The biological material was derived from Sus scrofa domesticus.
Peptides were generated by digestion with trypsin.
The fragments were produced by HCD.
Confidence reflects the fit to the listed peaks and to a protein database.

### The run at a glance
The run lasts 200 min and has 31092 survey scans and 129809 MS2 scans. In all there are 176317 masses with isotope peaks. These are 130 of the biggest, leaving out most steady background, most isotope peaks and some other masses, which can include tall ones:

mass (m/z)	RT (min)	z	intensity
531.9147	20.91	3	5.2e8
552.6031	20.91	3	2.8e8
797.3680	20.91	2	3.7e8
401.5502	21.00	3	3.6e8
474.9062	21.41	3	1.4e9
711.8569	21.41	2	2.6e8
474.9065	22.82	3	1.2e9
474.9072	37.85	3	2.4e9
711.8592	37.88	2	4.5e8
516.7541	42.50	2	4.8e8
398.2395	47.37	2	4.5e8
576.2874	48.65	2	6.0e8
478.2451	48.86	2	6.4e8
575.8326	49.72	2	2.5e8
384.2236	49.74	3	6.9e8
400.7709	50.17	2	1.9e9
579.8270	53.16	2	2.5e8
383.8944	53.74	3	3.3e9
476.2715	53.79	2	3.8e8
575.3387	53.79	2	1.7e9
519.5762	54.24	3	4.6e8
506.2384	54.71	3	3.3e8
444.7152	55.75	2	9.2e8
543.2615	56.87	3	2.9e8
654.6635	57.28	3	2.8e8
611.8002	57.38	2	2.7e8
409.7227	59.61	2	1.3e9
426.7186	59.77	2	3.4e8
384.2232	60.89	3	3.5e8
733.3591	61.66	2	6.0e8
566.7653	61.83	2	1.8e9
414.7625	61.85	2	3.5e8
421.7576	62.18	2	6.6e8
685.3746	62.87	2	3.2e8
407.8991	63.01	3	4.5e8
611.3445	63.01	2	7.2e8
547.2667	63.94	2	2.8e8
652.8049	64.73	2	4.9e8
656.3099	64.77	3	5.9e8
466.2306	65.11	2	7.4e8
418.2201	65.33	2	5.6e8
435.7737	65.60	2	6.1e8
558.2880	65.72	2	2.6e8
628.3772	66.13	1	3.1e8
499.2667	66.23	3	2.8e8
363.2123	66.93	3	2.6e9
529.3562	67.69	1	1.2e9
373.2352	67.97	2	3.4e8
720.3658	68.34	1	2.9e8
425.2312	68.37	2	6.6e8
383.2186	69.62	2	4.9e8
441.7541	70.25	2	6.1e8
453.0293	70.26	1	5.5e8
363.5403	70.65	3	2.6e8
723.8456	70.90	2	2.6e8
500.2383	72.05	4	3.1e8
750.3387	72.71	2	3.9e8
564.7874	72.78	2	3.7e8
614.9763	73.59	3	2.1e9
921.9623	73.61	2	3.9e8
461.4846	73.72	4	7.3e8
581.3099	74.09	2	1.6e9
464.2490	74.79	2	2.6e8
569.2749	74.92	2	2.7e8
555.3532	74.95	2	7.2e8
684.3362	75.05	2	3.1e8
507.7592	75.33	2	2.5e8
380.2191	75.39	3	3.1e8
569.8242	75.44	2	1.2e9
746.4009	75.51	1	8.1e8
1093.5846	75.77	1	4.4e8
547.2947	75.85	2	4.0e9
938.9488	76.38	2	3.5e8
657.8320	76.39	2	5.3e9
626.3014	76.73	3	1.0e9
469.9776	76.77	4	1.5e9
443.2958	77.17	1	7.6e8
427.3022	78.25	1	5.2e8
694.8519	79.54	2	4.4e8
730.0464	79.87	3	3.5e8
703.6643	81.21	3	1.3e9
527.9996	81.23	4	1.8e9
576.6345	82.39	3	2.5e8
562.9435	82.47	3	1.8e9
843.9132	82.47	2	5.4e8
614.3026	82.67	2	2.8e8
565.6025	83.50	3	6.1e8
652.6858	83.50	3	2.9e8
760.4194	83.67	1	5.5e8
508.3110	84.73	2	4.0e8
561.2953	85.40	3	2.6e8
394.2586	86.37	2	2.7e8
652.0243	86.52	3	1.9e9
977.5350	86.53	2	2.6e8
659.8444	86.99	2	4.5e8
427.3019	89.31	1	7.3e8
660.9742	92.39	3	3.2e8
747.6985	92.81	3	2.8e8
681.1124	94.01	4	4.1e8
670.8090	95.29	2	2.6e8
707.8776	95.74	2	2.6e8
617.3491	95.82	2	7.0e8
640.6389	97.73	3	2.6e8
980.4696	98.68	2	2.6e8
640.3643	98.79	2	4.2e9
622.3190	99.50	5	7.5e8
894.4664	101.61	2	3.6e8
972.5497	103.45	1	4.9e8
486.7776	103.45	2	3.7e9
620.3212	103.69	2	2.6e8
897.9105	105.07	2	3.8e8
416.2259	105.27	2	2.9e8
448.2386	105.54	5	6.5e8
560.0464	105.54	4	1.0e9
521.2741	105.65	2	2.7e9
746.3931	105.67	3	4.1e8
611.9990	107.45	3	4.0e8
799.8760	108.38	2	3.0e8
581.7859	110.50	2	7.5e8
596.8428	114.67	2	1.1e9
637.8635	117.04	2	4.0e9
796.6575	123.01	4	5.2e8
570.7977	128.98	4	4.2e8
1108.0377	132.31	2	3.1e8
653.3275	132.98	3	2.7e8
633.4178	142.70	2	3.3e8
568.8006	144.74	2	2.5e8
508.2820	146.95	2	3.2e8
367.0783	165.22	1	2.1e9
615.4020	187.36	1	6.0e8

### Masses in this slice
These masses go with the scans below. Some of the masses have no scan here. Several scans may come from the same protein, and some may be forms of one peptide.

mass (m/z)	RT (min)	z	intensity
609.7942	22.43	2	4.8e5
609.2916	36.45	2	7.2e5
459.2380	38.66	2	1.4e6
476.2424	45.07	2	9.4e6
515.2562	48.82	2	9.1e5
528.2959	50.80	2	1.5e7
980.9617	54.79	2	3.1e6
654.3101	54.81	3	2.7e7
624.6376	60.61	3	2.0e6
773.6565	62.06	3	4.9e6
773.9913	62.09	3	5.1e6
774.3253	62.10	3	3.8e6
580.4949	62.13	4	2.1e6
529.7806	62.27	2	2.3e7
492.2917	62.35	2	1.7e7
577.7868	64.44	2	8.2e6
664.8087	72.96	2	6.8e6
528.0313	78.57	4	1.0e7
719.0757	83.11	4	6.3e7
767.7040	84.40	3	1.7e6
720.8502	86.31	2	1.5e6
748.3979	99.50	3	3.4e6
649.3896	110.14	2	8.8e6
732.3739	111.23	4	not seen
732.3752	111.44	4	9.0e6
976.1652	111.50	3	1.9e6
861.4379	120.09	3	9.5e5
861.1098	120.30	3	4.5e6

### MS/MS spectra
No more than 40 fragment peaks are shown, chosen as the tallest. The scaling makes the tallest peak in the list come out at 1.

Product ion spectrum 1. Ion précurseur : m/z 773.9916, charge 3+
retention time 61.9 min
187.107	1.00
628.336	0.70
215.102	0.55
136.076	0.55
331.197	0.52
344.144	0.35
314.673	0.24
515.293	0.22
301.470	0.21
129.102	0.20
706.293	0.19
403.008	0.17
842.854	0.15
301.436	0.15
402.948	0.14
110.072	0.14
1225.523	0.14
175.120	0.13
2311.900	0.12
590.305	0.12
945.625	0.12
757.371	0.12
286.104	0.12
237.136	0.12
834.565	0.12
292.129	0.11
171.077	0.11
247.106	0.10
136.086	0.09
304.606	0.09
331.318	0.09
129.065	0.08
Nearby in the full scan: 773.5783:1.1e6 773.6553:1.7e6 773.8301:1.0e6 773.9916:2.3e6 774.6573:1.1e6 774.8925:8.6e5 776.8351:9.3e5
Candidate peptides:
#1 DVEYQC[+57.0215]IADNC[+57.0215]HSHAGMPSK selected as M+1 (confidence 90%)
Peak identities: 187.11 (a2); 215.10 (b2); 136.08 (Imm-Y); 331.20 (y3); 344.14 (b3); 129.10 (y1-18); 706.29 (y13(2+)); 842.85 (y15(2+)); 110.07 (Imm-H); 1225.52 (y11); 292.13 (int. YQ); 129.07 (int. AG)

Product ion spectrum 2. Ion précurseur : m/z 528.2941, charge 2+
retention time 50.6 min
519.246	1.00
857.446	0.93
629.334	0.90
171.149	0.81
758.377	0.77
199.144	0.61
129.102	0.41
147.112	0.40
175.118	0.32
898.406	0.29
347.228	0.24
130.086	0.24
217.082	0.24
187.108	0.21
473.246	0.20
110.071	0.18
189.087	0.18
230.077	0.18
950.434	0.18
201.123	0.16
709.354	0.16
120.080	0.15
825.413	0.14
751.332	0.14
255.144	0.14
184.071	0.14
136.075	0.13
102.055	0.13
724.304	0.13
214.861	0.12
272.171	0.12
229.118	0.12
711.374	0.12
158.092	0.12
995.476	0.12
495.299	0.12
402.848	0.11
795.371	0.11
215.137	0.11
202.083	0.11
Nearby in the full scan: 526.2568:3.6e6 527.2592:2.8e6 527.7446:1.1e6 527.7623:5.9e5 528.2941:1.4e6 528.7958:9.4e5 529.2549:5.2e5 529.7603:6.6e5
Candidate peptides:
#1 VVVEGVSNPR (confidence 99%)
Peak identities: 857.45 (y8); 629.33 (y6); 171.15 (a2); 758.38 (y7); 199.14 (b2); 175.12 (y1); 187.11 (int. VS); 473.25 (y4); 201.12 (int. VE-28); 255.14 (y2-17); 184.07 (int. SN-18); 102.06 (Imm-E); 272.17 (y2); 229.12 (int. VE); 158.09 (y1-17); 202.08 (int. SN)

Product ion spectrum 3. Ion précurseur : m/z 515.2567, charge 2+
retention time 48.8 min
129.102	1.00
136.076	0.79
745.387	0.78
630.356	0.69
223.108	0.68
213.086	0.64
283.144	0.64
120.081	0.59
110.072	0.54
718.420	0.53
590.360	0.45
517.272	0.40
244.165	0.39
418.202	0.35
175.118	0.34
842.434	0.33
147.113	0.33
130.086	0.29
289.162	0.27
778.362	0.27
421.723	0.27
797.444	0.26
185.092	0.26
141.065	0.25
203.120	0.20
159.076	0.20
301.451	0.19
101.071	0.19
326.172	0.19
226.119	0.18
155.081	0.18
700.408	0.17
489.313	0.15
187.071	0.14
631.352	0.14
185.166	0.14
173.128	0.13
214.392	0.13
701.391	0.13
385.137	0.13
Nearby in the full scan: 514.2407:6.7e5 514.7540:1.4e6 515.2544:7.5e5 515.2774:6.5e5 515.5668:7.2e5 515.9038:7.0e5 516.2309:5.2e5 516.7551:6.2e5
Candidate peptides:
#1 ADPDLVENR selected as M+1 (confidence 99%)
Peak identities: 745.39 (y6); 630.36 (y5); 517.27 (y4); 418.20 (y3); 175.12 (y1); 842.43 (y7); 289.16 (y2); 421.72 (y7(2+)); 159.08 (a2); 326.17 (int. PDL); 187.07 (b2)

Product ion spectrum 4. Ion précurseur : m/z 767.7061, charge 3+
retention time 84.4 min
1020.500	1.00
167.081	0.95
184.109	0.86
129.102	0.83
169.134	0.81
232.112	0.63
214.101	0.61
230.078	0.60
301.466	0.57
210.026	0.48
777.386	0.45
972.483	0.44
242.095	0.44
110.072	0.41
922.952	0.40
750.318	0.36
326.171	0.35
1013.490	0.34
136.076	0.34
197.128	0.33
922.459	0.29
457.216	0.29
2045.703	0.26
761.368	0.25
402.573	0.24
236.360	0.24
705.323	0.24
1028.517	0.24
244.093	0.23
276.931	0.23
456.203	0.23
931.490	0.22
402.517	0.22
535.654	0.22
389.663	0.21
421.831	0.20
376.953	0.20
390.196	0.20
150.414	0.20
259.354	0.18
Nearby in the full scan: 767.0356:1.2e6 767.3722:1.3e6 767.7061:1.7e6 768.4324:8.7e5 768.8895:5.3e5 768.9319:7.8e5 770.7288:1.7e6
Candidate peptides:
#1 QMPVEMC[+57.0215]RPAAPLLNSNNEK selected as M+2 (confidence 85%)
Peak identities: 1020.50 (y18(2+)); 129.10 (y1-18); 232.11 (a2); 242.10 (b2-18); 326.17 (int. PVE); 922.46 (y16(2+)); 457.22 (int. MPVE); 761.37 (prec-17(3+)); 705.32 (y6); 1028.52 (y9); 931.49 (y8); 390.20 (y3)

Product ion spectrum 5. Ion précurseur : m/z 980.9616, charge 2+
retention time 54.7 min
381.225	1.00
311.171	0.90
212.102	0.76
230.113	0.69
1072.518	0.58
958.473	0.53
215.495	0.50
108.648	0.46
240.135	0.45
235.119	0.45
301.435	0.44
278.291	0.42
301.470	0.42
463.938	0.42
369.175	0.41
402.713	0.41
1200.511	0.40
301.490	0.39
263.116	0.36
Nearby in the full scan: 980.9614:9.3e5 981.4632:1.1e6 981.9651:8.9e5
Candidate peptides:
#1 AASVAESC[+57.0215]INYQQGTPHK (confidence 60%)
Peak identities: 381.23 (y3); 311.17 (b4-18); 212.10 (b3-18); 230.11 (b3); 1072.52 (y9); 958.47 (y8); 235.12 (int. PH)

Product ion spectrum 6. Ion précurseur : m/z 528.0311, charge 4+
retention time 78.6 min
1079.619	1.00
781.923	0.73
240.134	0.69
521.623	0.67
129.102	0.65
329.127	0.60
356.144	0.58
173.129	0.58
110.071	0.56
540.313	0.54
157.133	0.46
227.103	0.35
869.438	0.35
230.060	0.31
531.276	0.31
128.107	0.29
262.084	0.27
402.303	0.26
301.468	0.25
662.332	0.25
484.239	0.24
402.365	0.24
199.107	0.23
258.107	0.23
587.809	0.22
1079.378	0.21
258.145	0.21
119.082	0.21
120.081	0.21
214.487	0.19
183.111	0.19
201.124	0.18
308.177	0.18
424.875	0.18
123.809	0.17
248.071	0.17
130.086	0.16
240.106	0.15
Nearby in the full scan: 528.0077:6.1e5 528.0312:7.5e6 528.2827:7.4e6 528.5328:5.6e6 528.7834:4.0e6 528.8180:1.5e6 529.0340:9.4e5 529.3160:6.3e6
Candidate peptides:
#1 VTC[+57.0215]SVPEEKPPVHFIIEK (confidence 60%)
Peak identities: 1079.62 (y9); 781.92 (y13(2+)); 521.62 (y13(3+)); 129.10 (y1-18); 356.14 (int. PEE); 173.13 (a2); 110.07 (Imm-H); 540.31 (y9(2+)); 662.33 (b12(2+)); 484.24 (int. PEEK); 258.15 (y2-18); 120.08 (Imm-F); 183.11 (b2-18); 201.12 (b2); 130.09 (y1-17)

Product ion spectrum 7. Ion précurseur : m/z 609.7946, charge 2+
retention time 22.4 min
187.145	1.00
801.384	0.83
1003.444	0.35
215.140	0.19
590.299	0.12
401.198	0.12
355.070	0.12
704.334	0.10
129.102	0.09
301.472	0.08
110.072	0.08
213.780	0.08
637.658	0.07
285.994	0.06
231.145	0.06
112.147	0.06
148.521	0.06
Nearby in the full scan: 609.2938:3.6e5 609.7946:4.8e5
Candidate peptides:
#1 TLSDPNTEANR selected as M+1 (confidence 85%)
Peak identities: 187.15 (a2); 801.38 (y7); 1003.44 (y9); 215.14 (b2); 590.30 (y5); 401.20 (y7(2+)); 704.33 (y6)

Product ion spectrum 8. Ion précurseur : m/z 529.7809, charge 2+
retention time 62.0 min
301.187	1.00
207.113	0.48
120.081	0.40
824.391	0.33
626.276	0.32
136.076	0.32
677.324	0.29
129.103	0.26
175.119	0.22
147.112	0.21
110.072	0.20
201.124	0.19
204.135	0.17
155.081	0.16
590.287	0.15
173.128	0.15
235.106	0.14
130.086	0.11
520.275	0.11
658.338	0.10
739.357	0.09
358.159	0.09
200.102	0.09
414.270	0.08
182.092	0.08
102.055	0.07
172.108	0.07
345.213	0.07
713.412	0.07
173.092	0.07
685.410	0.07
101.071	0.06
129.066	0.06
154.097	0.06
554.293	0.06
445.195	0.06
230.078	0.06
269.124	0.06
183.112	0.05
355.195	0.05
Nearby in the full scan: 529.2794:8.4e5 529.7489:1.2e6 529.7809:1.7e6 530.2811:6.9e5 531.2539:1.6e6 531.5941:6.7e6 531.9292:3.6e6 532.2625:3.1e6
Candidate peptides:
#1 QASLEDIPGK selected as M+1 (confidence 99%)
Peak identities: 301.19 (y3); 626.28 (b6-18); 129.10 (y1-18); 147.11 (y1); 204.14 (y2); 130.09 (y1-17); 520.28 (prec-18(2+)); 658.34 (y6); 739.36 (b7-18); 358.16 (int. LED); 200.10 (b2); 414.27 (y4); 182.09 (b2-18); 102.06 (Imm-E); 172.11 (a2); 101.07 (a1); 445.20 (int. SLED); 269.12 (b3-18)

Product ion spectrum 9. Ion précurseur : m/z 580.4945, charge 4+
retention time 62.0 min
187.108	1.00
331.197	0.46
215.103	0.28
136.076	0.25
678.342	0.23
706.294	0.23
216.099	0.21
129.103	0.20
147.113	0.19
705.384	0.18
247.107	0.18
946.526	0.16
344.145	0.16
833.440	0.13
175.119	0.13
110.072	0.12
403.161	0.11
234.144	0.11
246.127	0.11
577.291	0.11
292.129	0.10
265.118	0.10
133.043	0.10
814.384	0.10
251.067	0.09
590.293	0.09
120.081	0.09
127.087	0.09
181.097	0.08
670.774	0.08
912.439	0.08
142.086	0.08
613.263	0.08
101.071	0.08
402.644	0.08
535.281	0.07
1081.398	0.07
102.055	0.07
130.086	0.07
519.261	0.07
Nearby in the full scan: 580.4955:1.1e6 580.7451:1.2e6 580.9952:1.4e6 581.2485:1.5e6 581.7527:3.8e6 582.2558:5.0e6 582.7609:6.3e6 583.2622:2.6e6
Candidate peptides:
#1 DVEYQC[+57.0215]IADNC[+57.0215]HSHAGMPSK (confidence 99%)
Peak identities: 187.11 (a2); 331.20 (y3); 215.10 (b2); 136.08 (Imm-Y); 706.29 (y13(2+)); 129.10 (y1-18); 147.11 (y1); 344.15 (b3); 110.07 (Imm-H); 234.14 (y2); 292.13 (int. YQ); 133.04 (Imm-C(cam)); 814.38 (y8); 590.29 (y6); 670.77 (y12(2+)); 613.26 (y11(2+)); 101.07 (Imm-Q); 102.06 (Imm-E); 130.09 (y1-17); 519.26 (y5)

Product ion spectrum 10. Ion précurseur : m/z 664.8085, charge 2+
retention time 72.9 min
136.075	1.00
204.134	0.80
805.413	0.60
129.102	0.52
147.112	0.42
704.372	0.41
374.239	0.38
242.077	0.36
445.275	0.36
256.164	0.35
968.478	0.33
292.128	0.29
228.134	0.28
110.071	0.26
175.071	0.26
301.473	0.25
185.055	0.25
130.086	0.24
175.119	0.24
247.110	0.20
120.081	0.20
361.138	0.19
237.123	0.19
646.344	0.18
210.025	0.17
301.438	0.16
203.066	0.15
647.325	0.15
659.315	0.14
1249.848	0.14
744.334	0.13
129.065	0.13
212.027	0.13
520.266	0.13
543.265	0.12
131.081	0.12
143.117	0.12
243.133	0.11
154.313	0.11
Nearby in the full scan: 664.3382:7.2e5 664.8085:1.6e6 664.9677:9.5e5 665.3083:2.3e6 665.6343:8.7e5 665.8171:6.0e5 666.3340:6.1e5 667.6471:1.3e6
Candidate peptides:
#1 DSGTYTC[+57.0215]VAGIGK (confidence 99%)
Peak identities: 136.08 (Imm-Y); 204.13 (y2); 805.41 (y8); 129.10 (y1-18); 147.11 (y1); 704.37 (y7); 374.24 (y4); 242.08 (b3-18); 445.28 (y5); 968.48 (y9); 228.13 (int. VAG); 175.07 (a2); 185.06 (b2-18); 130.09 (y1-17); 361.14 (b4); 203.07 (b2); 129.07 (int. AG)

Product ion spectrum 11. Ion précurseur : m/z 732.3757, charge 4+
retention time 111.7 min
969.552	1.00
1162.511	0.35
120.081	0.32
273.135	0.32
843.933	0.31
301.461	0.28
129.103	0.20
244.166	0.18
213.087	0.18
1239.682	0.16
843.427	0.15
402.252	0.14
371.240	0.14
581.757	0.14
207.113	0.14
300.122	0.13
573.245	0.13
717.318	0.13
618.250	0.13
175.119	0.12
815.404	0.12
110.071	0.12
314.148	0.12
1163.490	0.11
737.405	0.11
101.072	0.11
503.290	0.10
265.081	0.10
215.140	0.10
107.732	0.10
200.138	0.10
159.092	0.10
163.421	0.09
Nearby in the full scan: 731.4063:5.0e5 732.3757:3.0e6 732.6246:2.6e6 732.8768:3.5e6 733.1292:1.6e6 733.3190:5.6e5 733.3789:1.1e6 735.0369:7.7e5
Candidate peptides:
#1 SMKEPLEAQNIPDSFGNVPLEMKPVR (confidence 90%)
Peak identities: 969.55 (y8); 120.08 (Imm-F); 843.93 (y15(2+)+i); 1239.68 (y11); 843.43 (y15(2+)); 371.24 (y3); 300.12 (int. PDS); 618.25 (int. PDSFGN); 175.12 (y1); 815.40 (b7); 314.15 (int. AQN); 737.41 (y13(2+)); 101.07 (Imm-Q)

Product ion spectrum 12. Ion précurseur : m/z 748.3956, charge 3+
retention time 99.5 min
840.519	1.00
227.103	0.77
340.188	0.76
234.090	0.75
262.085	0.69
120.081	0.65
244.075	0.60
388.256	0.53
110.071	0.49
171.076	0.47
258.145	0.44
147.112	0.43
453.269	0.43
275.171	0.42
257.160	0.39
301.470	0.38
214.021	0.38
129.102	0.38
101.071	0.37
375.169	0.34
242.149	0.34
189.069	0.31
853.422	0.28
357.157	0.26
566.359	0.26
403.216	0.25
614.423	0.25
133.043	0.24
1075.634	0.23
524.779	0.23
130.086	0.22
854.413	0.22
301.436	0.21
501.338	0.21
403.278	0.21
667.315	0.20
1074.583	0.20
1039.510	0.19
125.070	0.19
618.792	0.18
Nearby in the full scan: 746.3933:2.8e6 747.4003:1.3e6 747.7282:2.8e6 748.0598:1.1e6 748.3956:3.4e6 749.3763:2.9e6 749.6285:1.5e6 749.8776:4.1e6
Candidate peptides:
#1 C[+57.0215]TIQVTHQAQSFPEIIIQK selected as M+2 (confidence 98%)
Peak identities: 840.52 (y7); 227.10 (int. PE); 340.19 (int. PEI); 234.09 (a2); 262.09 (b2); 120.08 (Imm-F); 244.08 (b2-18); 388.26 (y3); 110.07 (Imm-H); 258.15 (y2-17); 147.11 (y1); 453.27 (int. PEII); 275.17 (y2); 257.16 (y2-18); 129.10 (y1-18); 101.07 (Imm-Q); 375.17 (b3); 242.15 (int. IQ); 357.16 (b3-18); 614.42 (y5); 133.04 (a1); 130.09 (y1-17); 501.34 (y4); 618.79 (b11-18(2+))

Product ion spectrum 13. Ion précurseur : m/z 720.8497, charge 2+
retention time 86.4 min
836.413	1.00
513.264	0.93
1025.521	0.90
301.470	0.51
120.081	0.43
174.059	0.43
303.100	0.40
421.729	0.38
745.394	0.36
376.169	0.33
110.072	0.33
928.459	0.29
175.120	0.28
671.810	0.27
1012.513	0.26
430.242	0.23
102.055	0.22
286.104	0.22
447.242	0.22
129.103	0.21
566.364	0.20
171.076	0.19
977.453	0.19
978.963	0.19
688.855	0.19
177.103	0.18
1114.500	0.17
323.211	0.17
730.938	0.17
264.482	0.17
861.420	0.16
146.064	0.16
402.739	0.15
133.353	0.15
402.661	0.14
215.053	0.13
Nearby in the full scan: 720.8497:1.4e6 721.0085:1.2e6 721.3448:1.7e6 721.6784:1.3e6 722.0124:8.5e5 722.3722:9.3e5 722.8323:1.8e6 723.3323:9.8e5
Candidate peptides:
#1 [+42.0106]-MEIPPTHYPASR (confidence 99%)
Peak identities: 513.26 (y9(2+)); 1025.52 (y9); 174.06 (b1); 303.10 (b2); 110.07 (Imm-H); 928.46 (y8); 175.12 (y1); 430.24 (y4); 102.06 (Imm-E); 146.06 (a1)

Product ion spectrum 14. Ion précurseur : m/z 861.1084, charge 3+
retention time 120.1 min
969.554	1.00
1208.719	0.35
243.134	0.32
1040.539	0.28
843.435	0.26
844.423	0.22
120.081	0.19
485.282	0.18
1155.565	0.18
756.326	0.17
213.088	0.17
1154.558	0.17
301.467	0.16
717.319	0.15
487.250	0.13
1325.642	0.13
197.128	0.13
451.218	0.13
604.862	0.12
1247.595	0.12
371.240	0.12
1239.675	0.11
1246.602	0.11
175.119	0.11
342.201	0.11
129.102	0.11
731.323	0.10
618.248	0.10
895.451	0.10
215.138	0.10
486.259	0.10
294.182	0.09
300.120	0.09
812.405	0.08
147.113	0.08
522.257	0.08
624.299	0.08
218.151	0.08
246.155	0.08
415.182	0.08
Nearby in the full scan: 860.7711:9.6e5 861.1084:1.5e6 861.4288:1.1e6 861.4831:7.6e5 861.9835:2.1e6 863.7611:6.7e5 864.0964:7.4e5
Candidate peptides:
#1 EPLEAQNIPDSFGNVPLEMKPVR selected as M+1 (confidence 55%)
Peak identities: 969.55 (y8); 843.44 (y15(2+)); 120.08 (Imm-F); 485.28 (y8(2+)); 451.22 (b4-18); 371.24 (y3); 1239.68 (y11); 175.12 (y1); 618.25 (int. PDSFGN); 895.45 (b8); 300.12 (int. PDS); 522.26 (b5-18)

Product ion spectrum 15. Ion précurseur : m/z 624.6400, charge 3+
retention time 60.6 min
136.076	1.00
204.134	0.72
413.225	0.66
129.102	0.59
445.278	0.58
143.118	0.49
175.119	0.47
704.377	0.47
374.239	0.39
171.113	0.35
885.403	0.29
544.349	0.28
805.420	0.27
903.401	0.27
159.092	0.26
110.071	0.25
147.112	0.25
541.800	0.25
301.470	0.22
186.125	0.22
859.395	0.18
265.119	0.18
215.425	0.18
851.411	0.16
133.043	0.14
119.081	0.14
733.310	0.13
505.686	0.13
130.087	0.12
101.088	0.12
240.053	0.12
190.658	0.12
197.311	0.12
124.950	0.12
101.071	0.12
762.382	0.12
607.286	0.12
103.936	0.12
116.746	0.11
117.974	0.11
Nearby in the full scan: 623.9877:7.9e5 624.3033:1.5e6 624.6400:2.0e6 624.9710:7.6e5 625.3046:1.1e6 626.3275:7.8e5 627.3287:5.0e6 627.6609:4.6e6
Candidate peptides:
#1 VASERDSGTYTC[+57.0215]VAGIGK selected as M+1 (confidence 99%)
Peak identities: 136.08 (Imm-Y); 204.13 (y2); 129.10 (y1-18); 445.28 (y5); 143.12 (a2); 704.38 (y7); 374.24 (y4); 171.11 (b2); 885.40 (b9-18); 544.35 (y6); 805.42 (y8); 903.40 (b9); 147.11 (y1); 186.13 (y2-18); 265.12 (int. TY); 133.04 (Imm-C(cam)); 130.09 (y1-17); 607.29 (y12(2+))

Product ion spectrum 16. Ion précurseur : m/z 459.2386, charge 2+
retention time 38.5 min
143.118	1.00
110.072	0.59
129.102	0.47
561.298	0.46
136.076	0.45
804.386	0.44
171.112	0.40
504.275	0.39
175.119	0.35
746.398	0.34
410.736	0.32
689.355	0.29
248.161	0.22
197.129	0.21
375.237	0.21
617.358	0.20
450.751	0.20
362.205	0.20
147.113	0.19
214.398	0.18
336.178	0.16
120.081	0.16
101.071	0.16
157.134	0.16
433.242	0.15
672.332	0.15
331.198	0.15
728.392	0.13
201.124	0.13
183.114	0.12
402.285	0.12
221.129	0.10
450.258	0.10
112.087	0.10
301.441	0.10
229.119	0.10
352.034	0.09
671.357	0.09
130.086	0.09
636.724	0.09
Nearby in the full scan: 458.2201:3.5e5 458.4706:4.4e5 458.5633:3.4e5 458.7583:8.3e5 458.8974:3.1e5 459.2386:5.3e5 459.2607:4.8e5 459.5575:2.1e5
Candidate peptides:
#1 LDQGESLR (confidence 99%)
Peak identities: 561.30 (y5); 804.39 (y7); 504.28 (y4); 175.12 (y1); 689.36 (y6); 375.24 (y3); 336.18 (y6-18(2+)); 101.07 (Imm-Q); 672.33 (y6-17); 201.12 (a2); 112.09 (Imm-R-17); 229.12 (b2); 671.36 (y6-18)

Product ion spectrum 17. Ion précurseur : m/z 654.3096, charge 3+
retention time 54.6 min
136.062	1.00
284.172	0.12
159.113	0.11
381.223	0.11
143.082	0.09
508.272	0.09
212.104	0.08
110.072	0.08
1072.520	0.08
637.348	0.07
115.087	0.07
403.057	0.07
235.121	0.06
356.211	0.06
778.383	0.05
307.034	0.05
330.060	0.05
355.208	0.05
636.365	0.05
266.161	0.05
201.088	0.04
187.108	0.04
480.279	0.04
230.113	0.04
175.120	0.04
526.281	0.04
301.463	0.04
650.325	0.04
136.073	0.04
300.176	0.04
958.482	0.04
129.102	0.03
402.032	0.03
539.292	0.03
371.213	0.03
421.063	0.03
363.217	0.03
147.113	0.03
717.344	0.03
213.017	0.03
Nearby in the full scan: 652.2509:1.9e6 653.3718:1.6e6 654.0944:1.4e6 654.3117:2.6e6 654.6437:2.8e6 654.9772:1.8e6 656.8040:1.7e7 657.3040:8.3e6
Candidate peptides:
#1 AASVAESC[+57.0215]INYQQGTPHK (confidence 90%)
Peak identities: 284.17 (y2); 381.22 (y3); 143.08 (b2); 212.10 (b3-18); 110.07 (Imm-H); 1072.52 (y9); 115.09 (a2); 778.38 (y7-17); 266.16 (y2-18); 230.11 (b3); 650.33 (y6-17); 136.07 (Imm-Y); 958.48 (y8); 129.10 (y1-18); 539.29 (y5); 363.22 (y3-18); 147.11 (y1)

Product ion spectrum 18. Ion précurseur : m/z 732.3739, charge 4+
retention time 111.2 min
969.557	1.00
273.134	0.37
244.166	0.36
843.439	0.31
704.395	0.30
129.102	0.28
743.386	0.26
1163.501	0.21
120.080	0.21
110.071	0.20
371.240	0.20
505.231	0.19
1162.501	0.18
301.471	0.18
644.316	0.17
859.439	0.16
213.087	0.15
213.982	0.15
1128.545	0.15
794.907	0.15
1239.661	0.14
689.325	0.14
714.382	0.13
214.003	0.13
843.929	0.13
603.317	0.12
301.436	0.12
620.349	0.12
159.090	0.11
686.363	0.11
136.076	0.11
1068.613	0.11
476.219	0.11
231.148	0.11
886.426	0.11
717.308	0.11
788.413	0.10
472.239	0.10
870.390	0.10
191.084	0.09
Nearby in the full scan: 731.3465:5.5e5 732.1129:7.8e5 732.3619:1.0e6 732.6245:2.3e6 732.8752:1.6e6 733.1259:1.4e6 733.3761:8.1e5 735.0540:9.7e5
Same precursor as scan 11 and at about the same time. The peaks in common include scan 11's y3, y8 and y15(2+).
Candidate peptides:
#1 SMKEPLEAQNIPDSFGNVPLEMKPVR (confidence 90%)
Peak identities: 969.56 (y8); 843.44 (y15(2+)); 120.08 (Imm-F); 371.24 (y3); 1128.55 (b10); 794.91 (y14(2+)); 620.35 (y11(2+)); 686.36 (b6); 1068.61 (y9); 476.22 (b4); 886.43 (b8); 191.08 (a2)

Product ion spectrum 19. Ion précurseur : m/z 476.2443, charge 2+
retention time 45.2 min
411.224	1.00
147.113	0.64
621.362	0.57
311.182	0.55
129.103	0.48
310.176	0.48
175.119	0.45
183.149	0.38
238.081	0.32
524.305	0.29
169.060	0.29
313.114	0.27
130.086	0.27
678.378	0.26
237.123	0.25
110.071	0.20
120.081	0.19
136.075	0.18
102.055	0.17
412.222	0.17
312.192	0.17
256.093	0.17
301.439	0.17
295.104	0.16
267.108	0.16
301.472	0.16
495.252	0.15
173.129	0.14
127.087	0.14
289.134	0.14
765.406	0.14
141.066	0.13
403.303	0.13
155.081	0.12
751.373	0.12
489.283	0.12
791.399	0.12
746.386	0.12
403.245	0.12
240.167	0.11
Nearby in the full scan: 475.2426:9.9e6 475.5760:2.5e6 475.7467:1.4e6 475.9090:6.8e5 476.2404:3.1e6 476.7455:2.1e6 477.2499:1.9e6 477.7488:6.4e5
Candidate peptides:
#1 EGSGPITYK (confidence 99%)
Peak identities: 411.22 (y3); 147.11 (y1); 621.36 (y5); 311.18 (y5(2+)); 129.10 (y1-18); 310.18 (y2); 524.31 (y4); 169.06 (b2-18); 313.11 (b4-18); 130.09 (y1-17); 678.38 (y6); 136.08 (Imm-Y); 102.06 (a1); 312.19 (int. PIT); 256.09 (b3-18); 127.09 (int. GP-28); 765.41 (y7); 155.08 (int. GP)

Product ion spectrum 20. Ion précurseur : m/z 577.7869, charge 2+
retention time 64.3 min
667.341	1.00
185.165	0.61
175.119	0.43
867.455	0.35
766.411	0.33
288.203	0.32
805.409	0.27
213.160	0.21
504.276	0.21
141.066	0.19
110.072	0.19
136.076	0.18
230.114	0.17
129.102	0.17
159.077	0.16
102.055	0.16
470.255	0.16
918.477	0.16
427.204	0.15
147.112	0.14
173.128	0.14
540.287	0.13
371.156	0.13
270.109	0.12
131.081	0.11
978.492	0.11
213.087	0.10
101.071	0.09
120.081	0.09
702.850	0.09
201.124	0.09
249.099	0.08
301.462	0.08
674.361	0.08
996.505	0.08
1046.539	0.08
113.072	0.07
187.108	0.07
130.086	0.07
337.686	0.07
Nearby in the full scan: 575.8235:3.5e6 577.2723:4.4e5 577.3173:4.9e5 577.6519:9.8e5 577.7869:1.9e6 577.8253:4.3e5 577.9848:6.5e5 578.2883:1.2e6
Candidate peptides:
#1 GTETVYSEIR (confidence 99%)
Peak identities: 667.34 (y5); 175.12 (y1); 867.46 (y7); 766.41 (y6); 288.20 (y2); 504.28 (y4); 141.07 (b2-18); 136.08 (Imm-Y); 159.08 (b2); 102.06 (Imm-E); 173.13 (int. TV-28); 371.16 (b4-18); 270.11 (b3-18); 131.08 (a2); 978.49 (y8-18); 201.12 (int. TV); 996.51 (y8)

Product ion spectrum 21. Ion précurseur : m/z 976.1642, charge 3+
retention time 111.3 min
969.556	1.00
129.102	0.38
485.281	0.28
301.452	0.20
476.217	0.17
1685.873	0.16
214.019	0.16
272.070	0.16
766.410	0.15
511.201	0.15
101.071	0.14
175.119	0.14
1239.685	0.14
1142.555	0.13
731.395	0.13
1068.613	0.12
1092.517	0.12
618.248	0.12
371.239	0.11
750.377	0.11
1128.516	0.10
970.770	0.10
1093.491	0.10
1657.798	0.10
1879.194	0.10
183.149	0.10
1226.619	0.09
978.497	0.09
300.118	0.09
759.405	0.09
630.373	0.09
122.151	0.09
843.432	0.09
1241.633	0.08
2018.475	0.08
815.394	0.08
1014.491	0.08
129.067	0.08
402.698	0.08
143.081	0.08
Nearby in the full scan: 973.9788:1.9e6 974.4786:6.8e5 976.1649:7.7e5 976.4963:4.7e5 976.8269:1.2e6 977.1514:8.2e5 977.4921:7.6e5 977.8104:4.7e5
Same neutral mass as scan 11, at another charge and at about the same time. Recurring here: scan 11's b7, y1, y3, y8, y11 and y15(2+).
Candidate peptides:
#1 SMKEPLEAQNIPDSFGNVPLEMKPVR (confidence 90%)
Peak identities: 969.56 (y8); 485.28 (y8(2+)); 476.22 (b4); 1685.87 (y15); 101.07 (Imm-Q); 175.12 (y1); 1239.69 (y11); 1068.61 (y9); 618.25 (int. PDSFGN); 371.24 (y3); 300.12 (int. PDS); 630.37 (y5); 843.43 (y15(2+)); 815.39 (b7); 1014.49 (b9)

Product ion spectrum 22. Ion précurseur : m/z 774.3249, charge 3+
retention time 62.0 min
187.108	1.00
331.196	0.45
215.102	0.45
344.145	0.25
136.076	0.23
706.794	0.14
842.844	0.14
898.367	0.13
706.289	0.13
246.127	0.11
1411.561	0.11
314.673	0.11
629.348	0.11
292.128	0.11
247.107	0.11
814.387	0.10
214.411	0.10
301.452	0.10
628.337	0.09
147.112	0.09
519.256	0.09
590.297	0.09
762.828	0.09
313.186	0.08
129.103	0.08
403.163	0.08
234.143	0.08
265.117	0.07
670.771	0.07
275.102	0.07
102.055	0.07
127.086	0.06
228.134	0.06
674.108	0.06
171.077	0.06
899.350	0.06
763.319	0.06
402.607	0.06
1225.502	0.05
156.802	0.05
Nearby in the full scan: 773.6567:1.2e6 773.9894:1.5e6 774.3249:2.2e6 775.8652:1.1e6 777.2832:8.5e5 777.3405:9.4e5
Candidate peptides:
#1 DVEYQC[+57.0215]IADNC[+57.0215]HSHAGMPSK selected as M+2 (confidence 98%)
Peak identities: 187.11 (a2); 331.20 (y3); 215.10 (b2); 344.15 (b3); 136.08 (Imm-Y); 706.79 (y13(2+)+i); 842.84 (y15(2+)); 898.37 (y16-17(2+)); 706.29 (y13(2+)); 1411.56 (y13); 292.13 (int. YQ); 814.39 (y8); 147.11 (y1); 519.26 (y5); 590.30 (y6); 762.83 (y14(2+)); 313.19 (y3-18); 129.10 (y1-18); 234.14 (y2); 670.77 (y12(2+)); 102.06 (Imm-E); 1225.50 (y11)

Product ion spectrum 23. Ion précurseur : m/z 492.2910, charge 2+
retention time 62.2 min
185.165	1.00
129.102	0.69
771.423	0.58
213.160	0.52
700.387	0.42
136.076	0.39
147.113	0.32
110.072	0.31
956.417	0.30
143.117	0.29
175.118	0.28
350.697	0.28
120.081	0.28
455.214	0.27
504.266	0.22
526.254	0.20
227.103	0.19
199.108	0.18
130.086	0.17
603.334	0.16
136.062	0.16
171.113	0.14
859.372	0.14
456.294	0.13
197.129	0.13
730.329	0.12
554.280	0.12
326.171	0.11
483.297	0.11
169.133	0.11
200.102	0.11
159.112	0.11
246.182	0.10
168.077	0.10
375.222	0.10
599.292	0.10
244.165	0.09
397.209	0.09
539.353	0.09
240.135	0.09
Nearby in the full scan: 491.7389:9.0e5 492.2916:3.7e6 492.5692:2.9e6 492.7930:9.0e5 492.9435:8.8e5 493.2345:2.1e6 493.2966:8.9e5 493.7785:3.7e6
Candidate peptides:
#1 VIAPVEEVK (confidence 99%)
Peak identities: 185.17 (a2); 129.10 (y1-18); 771.42 (y7); 213.16 (b2); 700.39 (y6); 147.11 (y1); 350.70 (y6(2+)); 455.21 (int. PVEE); 504.27 (y4); 130.09 (y1-17); 603.33 (y5); 197.13 (int. PV); 554.28 (int. PVEEV); 326.17 (int. PVE); 169.13 (int. PV-28); 246.18 (y2); 375.22 (y3); 397.21 (int. APVE)

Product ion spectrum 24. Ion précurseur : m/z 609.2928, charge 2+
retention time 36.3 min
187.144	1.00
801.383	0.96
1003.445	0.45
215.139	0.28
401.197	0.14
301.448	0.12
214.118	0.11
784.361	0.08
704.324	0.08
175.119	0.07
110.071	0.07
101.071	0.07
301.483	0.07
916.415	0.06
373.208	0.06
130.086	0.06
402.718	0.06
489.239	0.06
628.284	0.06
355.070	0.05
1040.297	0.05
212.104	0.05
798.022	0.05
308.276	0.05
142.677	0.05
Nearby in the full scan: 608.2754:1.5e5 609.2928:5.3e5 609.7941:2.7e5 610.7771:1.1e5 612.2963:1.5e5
Candidate peptides:
#1 TLSDPNTEANR (confidence 99%)
Peak identities: 187.14 (a2); 801.38 (y7); 1003.45 (y9); 215.14 (b2); 401.20 (y7(2+)); 784.36 (y7-17); 704.32 (y6); 175.12 (y1); 916.42 (y8); 489.24 (y4); 628.28 (b6); 212.10 (int. PN)

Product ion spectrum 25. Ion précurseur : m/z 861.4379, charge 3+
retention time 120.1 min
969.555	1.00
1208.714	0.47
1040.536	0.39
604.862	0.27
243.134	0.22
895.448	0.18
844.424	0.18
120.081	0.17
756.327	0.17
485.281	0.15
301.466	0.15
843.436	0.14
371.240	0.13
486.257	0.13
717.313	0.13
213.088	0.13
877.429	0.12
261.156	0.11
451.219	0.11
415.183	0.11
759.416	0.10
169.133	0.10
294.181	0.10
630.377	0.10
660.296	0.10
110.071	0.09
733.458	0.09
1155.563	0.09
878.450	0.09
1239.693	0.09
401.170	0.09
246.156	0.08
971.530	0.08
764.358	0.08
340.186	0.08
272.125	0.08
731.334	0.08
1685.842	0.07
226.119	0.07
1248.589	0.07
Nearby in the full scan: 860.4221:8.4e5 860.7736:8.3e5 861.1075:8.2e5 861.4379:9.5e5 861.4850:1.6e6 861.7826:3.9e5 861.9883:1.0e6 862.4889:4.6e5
Candidate peptides:
#1 EPLEAENIPDSFGNVPLEMKPVR selected as M+1 (confidence 90%)
Peak identities: 969.56 (y8); 120.08 (Imm-F); 485.28 (y8(2+)); 843.44 (y15(2+)); 371.24 (y3); 451.22 (b4-18); 759.42 (y6); 630.38 (y5); 1239.69 (y11); 340.19 (b3)

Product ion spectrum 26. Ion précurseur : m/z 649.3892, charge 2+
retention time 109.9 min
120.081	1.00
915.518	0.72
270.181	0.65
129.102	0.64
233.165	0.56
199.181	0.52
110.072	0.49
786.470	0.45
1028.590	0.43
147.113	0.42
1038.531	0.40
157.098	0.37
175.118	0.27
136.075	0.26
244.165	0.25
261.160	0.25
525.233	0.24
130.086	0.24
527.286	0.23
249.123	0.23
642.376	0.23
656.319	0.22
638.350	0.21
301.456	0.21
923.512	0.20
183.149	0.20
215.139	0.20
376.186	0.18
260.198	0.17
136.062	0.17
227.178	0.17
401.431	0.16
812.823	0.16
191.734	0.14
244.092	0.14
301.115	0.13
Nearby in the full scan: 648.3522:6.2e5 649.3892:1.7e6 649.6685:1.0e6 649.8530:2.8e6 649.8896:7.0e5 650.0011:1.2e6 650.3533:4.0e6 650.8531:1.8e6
Candidate peptides:
#1 GVIIEGDQLLIK (confidence 99%)
Peak identities: 915.52 (y8); 270.18 (b3); 129.10 (a2); 786.47 (y7); 1028.59 (y9); 147.11 (y1); 157.10 (b2); 130.09 (y1-17); 260.20 (y2); 301.12 (int. GDQ)

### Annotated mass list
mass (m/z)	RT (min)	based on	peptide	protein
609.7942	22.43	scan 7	TLSDPNTEANR selected as M+1	PECAM1
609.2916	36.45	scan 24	TLSDPNTEANR	PECAM1
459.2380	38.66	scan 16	LDQGESLR	PECAM1
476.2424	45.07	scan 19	EGSGPITYK	PECAM1
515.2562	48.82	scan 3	ADPDLVENR selected as M+1	PECAM1
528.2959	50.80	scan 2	VVVEGVSNPR	PECAM1
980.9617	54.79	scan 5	AASVAESC[+57.0215]INYQQGTPHK (uncertain)	LXN, if the peptide is right
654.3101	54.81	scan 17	AASVAESC[+57.0215]INYQQGTPHK	LXN
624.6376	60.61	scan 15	VASERDSGTYTC[+57.0215]VAGIGK selected as M+1	PECAM1
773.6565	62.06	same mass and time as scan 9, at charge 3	DVEYQC[+57.0215]IADNC[+57.0215]HSHAGMPSK	PECAM1
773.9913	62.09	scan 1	DVEYQC[+57.0215]IADNC[+57.0215]HSHAGMPSK selected as M+1	PECAM1
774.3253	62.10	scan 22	DVEYQC[+57.0215]IADNC[+57.0215]HSHAGMPSK selected as M+2	PECAM1
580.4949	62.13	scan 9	DVEYQC[+57.0215]IADNC[+57.0215]HSHAGMPSK	PECAM1
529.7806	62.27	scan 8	QASLEDIPGK selected as M+1	LXN
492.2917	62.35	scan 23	VIAPVEEVK	PECAM1
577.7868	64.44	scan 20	GTETVYSEIR	PECAM1
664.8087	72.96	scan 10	DSGTYTC[+57.0215]VAGIGK	PECAM1
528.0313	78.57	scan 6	VTC[+57.0215]SVPEEKPPVHFIIEK (uncertain)	PECAM1, if the peptide is right
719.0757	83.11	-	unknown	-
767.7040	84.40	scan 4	QMPVEMC[+57.0215]RPAAPLLNSNNEK selected as M+2	PECAM1
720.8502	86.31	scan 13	[+42.0106]-MEIPPTHYPASR	LXN
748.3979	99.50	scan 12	C[+57.0215]TIQVTHQAQSFPEIIIQK selected as M+2	PECAM1
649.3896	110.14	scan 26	GVIIEGDQLLIK	PECAM1
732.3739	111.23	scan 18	SMKEPLEAQNIPDSFGNVPLEMKPVR	LXN
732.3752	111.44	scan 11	SMKEPLEAQNIPDSFGNVPLEMKPVR	LXN
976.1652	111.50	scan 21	SMKEPLEAQNIPDSFGNVPLEMKPVR	LXN
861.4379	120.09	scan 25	EPLEAENIPDSFGNVPLEMKPVR selected as M+1	LXN (or a close relative)
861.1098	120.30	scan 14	EPLEAQNIPDSFGNVPLEMKPVR selected as M+1 (uncertain)	-

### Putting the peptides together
- Scans 1, 2, 3, 4, 7, 9, 10, 12, 15, 16, 19, 20, 22, 23, 24 and 26: 13 peptides of Platelet endothelial cell adhesion molecule (PECAM1, Q95242). These scans cover residues 125-134, 244-274, 337-344, 376-393, 472-491, 497-505, 528-536, 633-663, 710-719 and 721-729 of its 740 residues. Scan 6 may belong here too.
- Scans 8, 11, 13, 17, 18, 21 and 25: 5 peptides of Latexin (LXN, A0A8D1I9F1). These scans cover residues 1-30, 39-48 and 112-137 of its 222 residues. 1 of the peptides could also come from a close relative. Scan 5 may belong here too.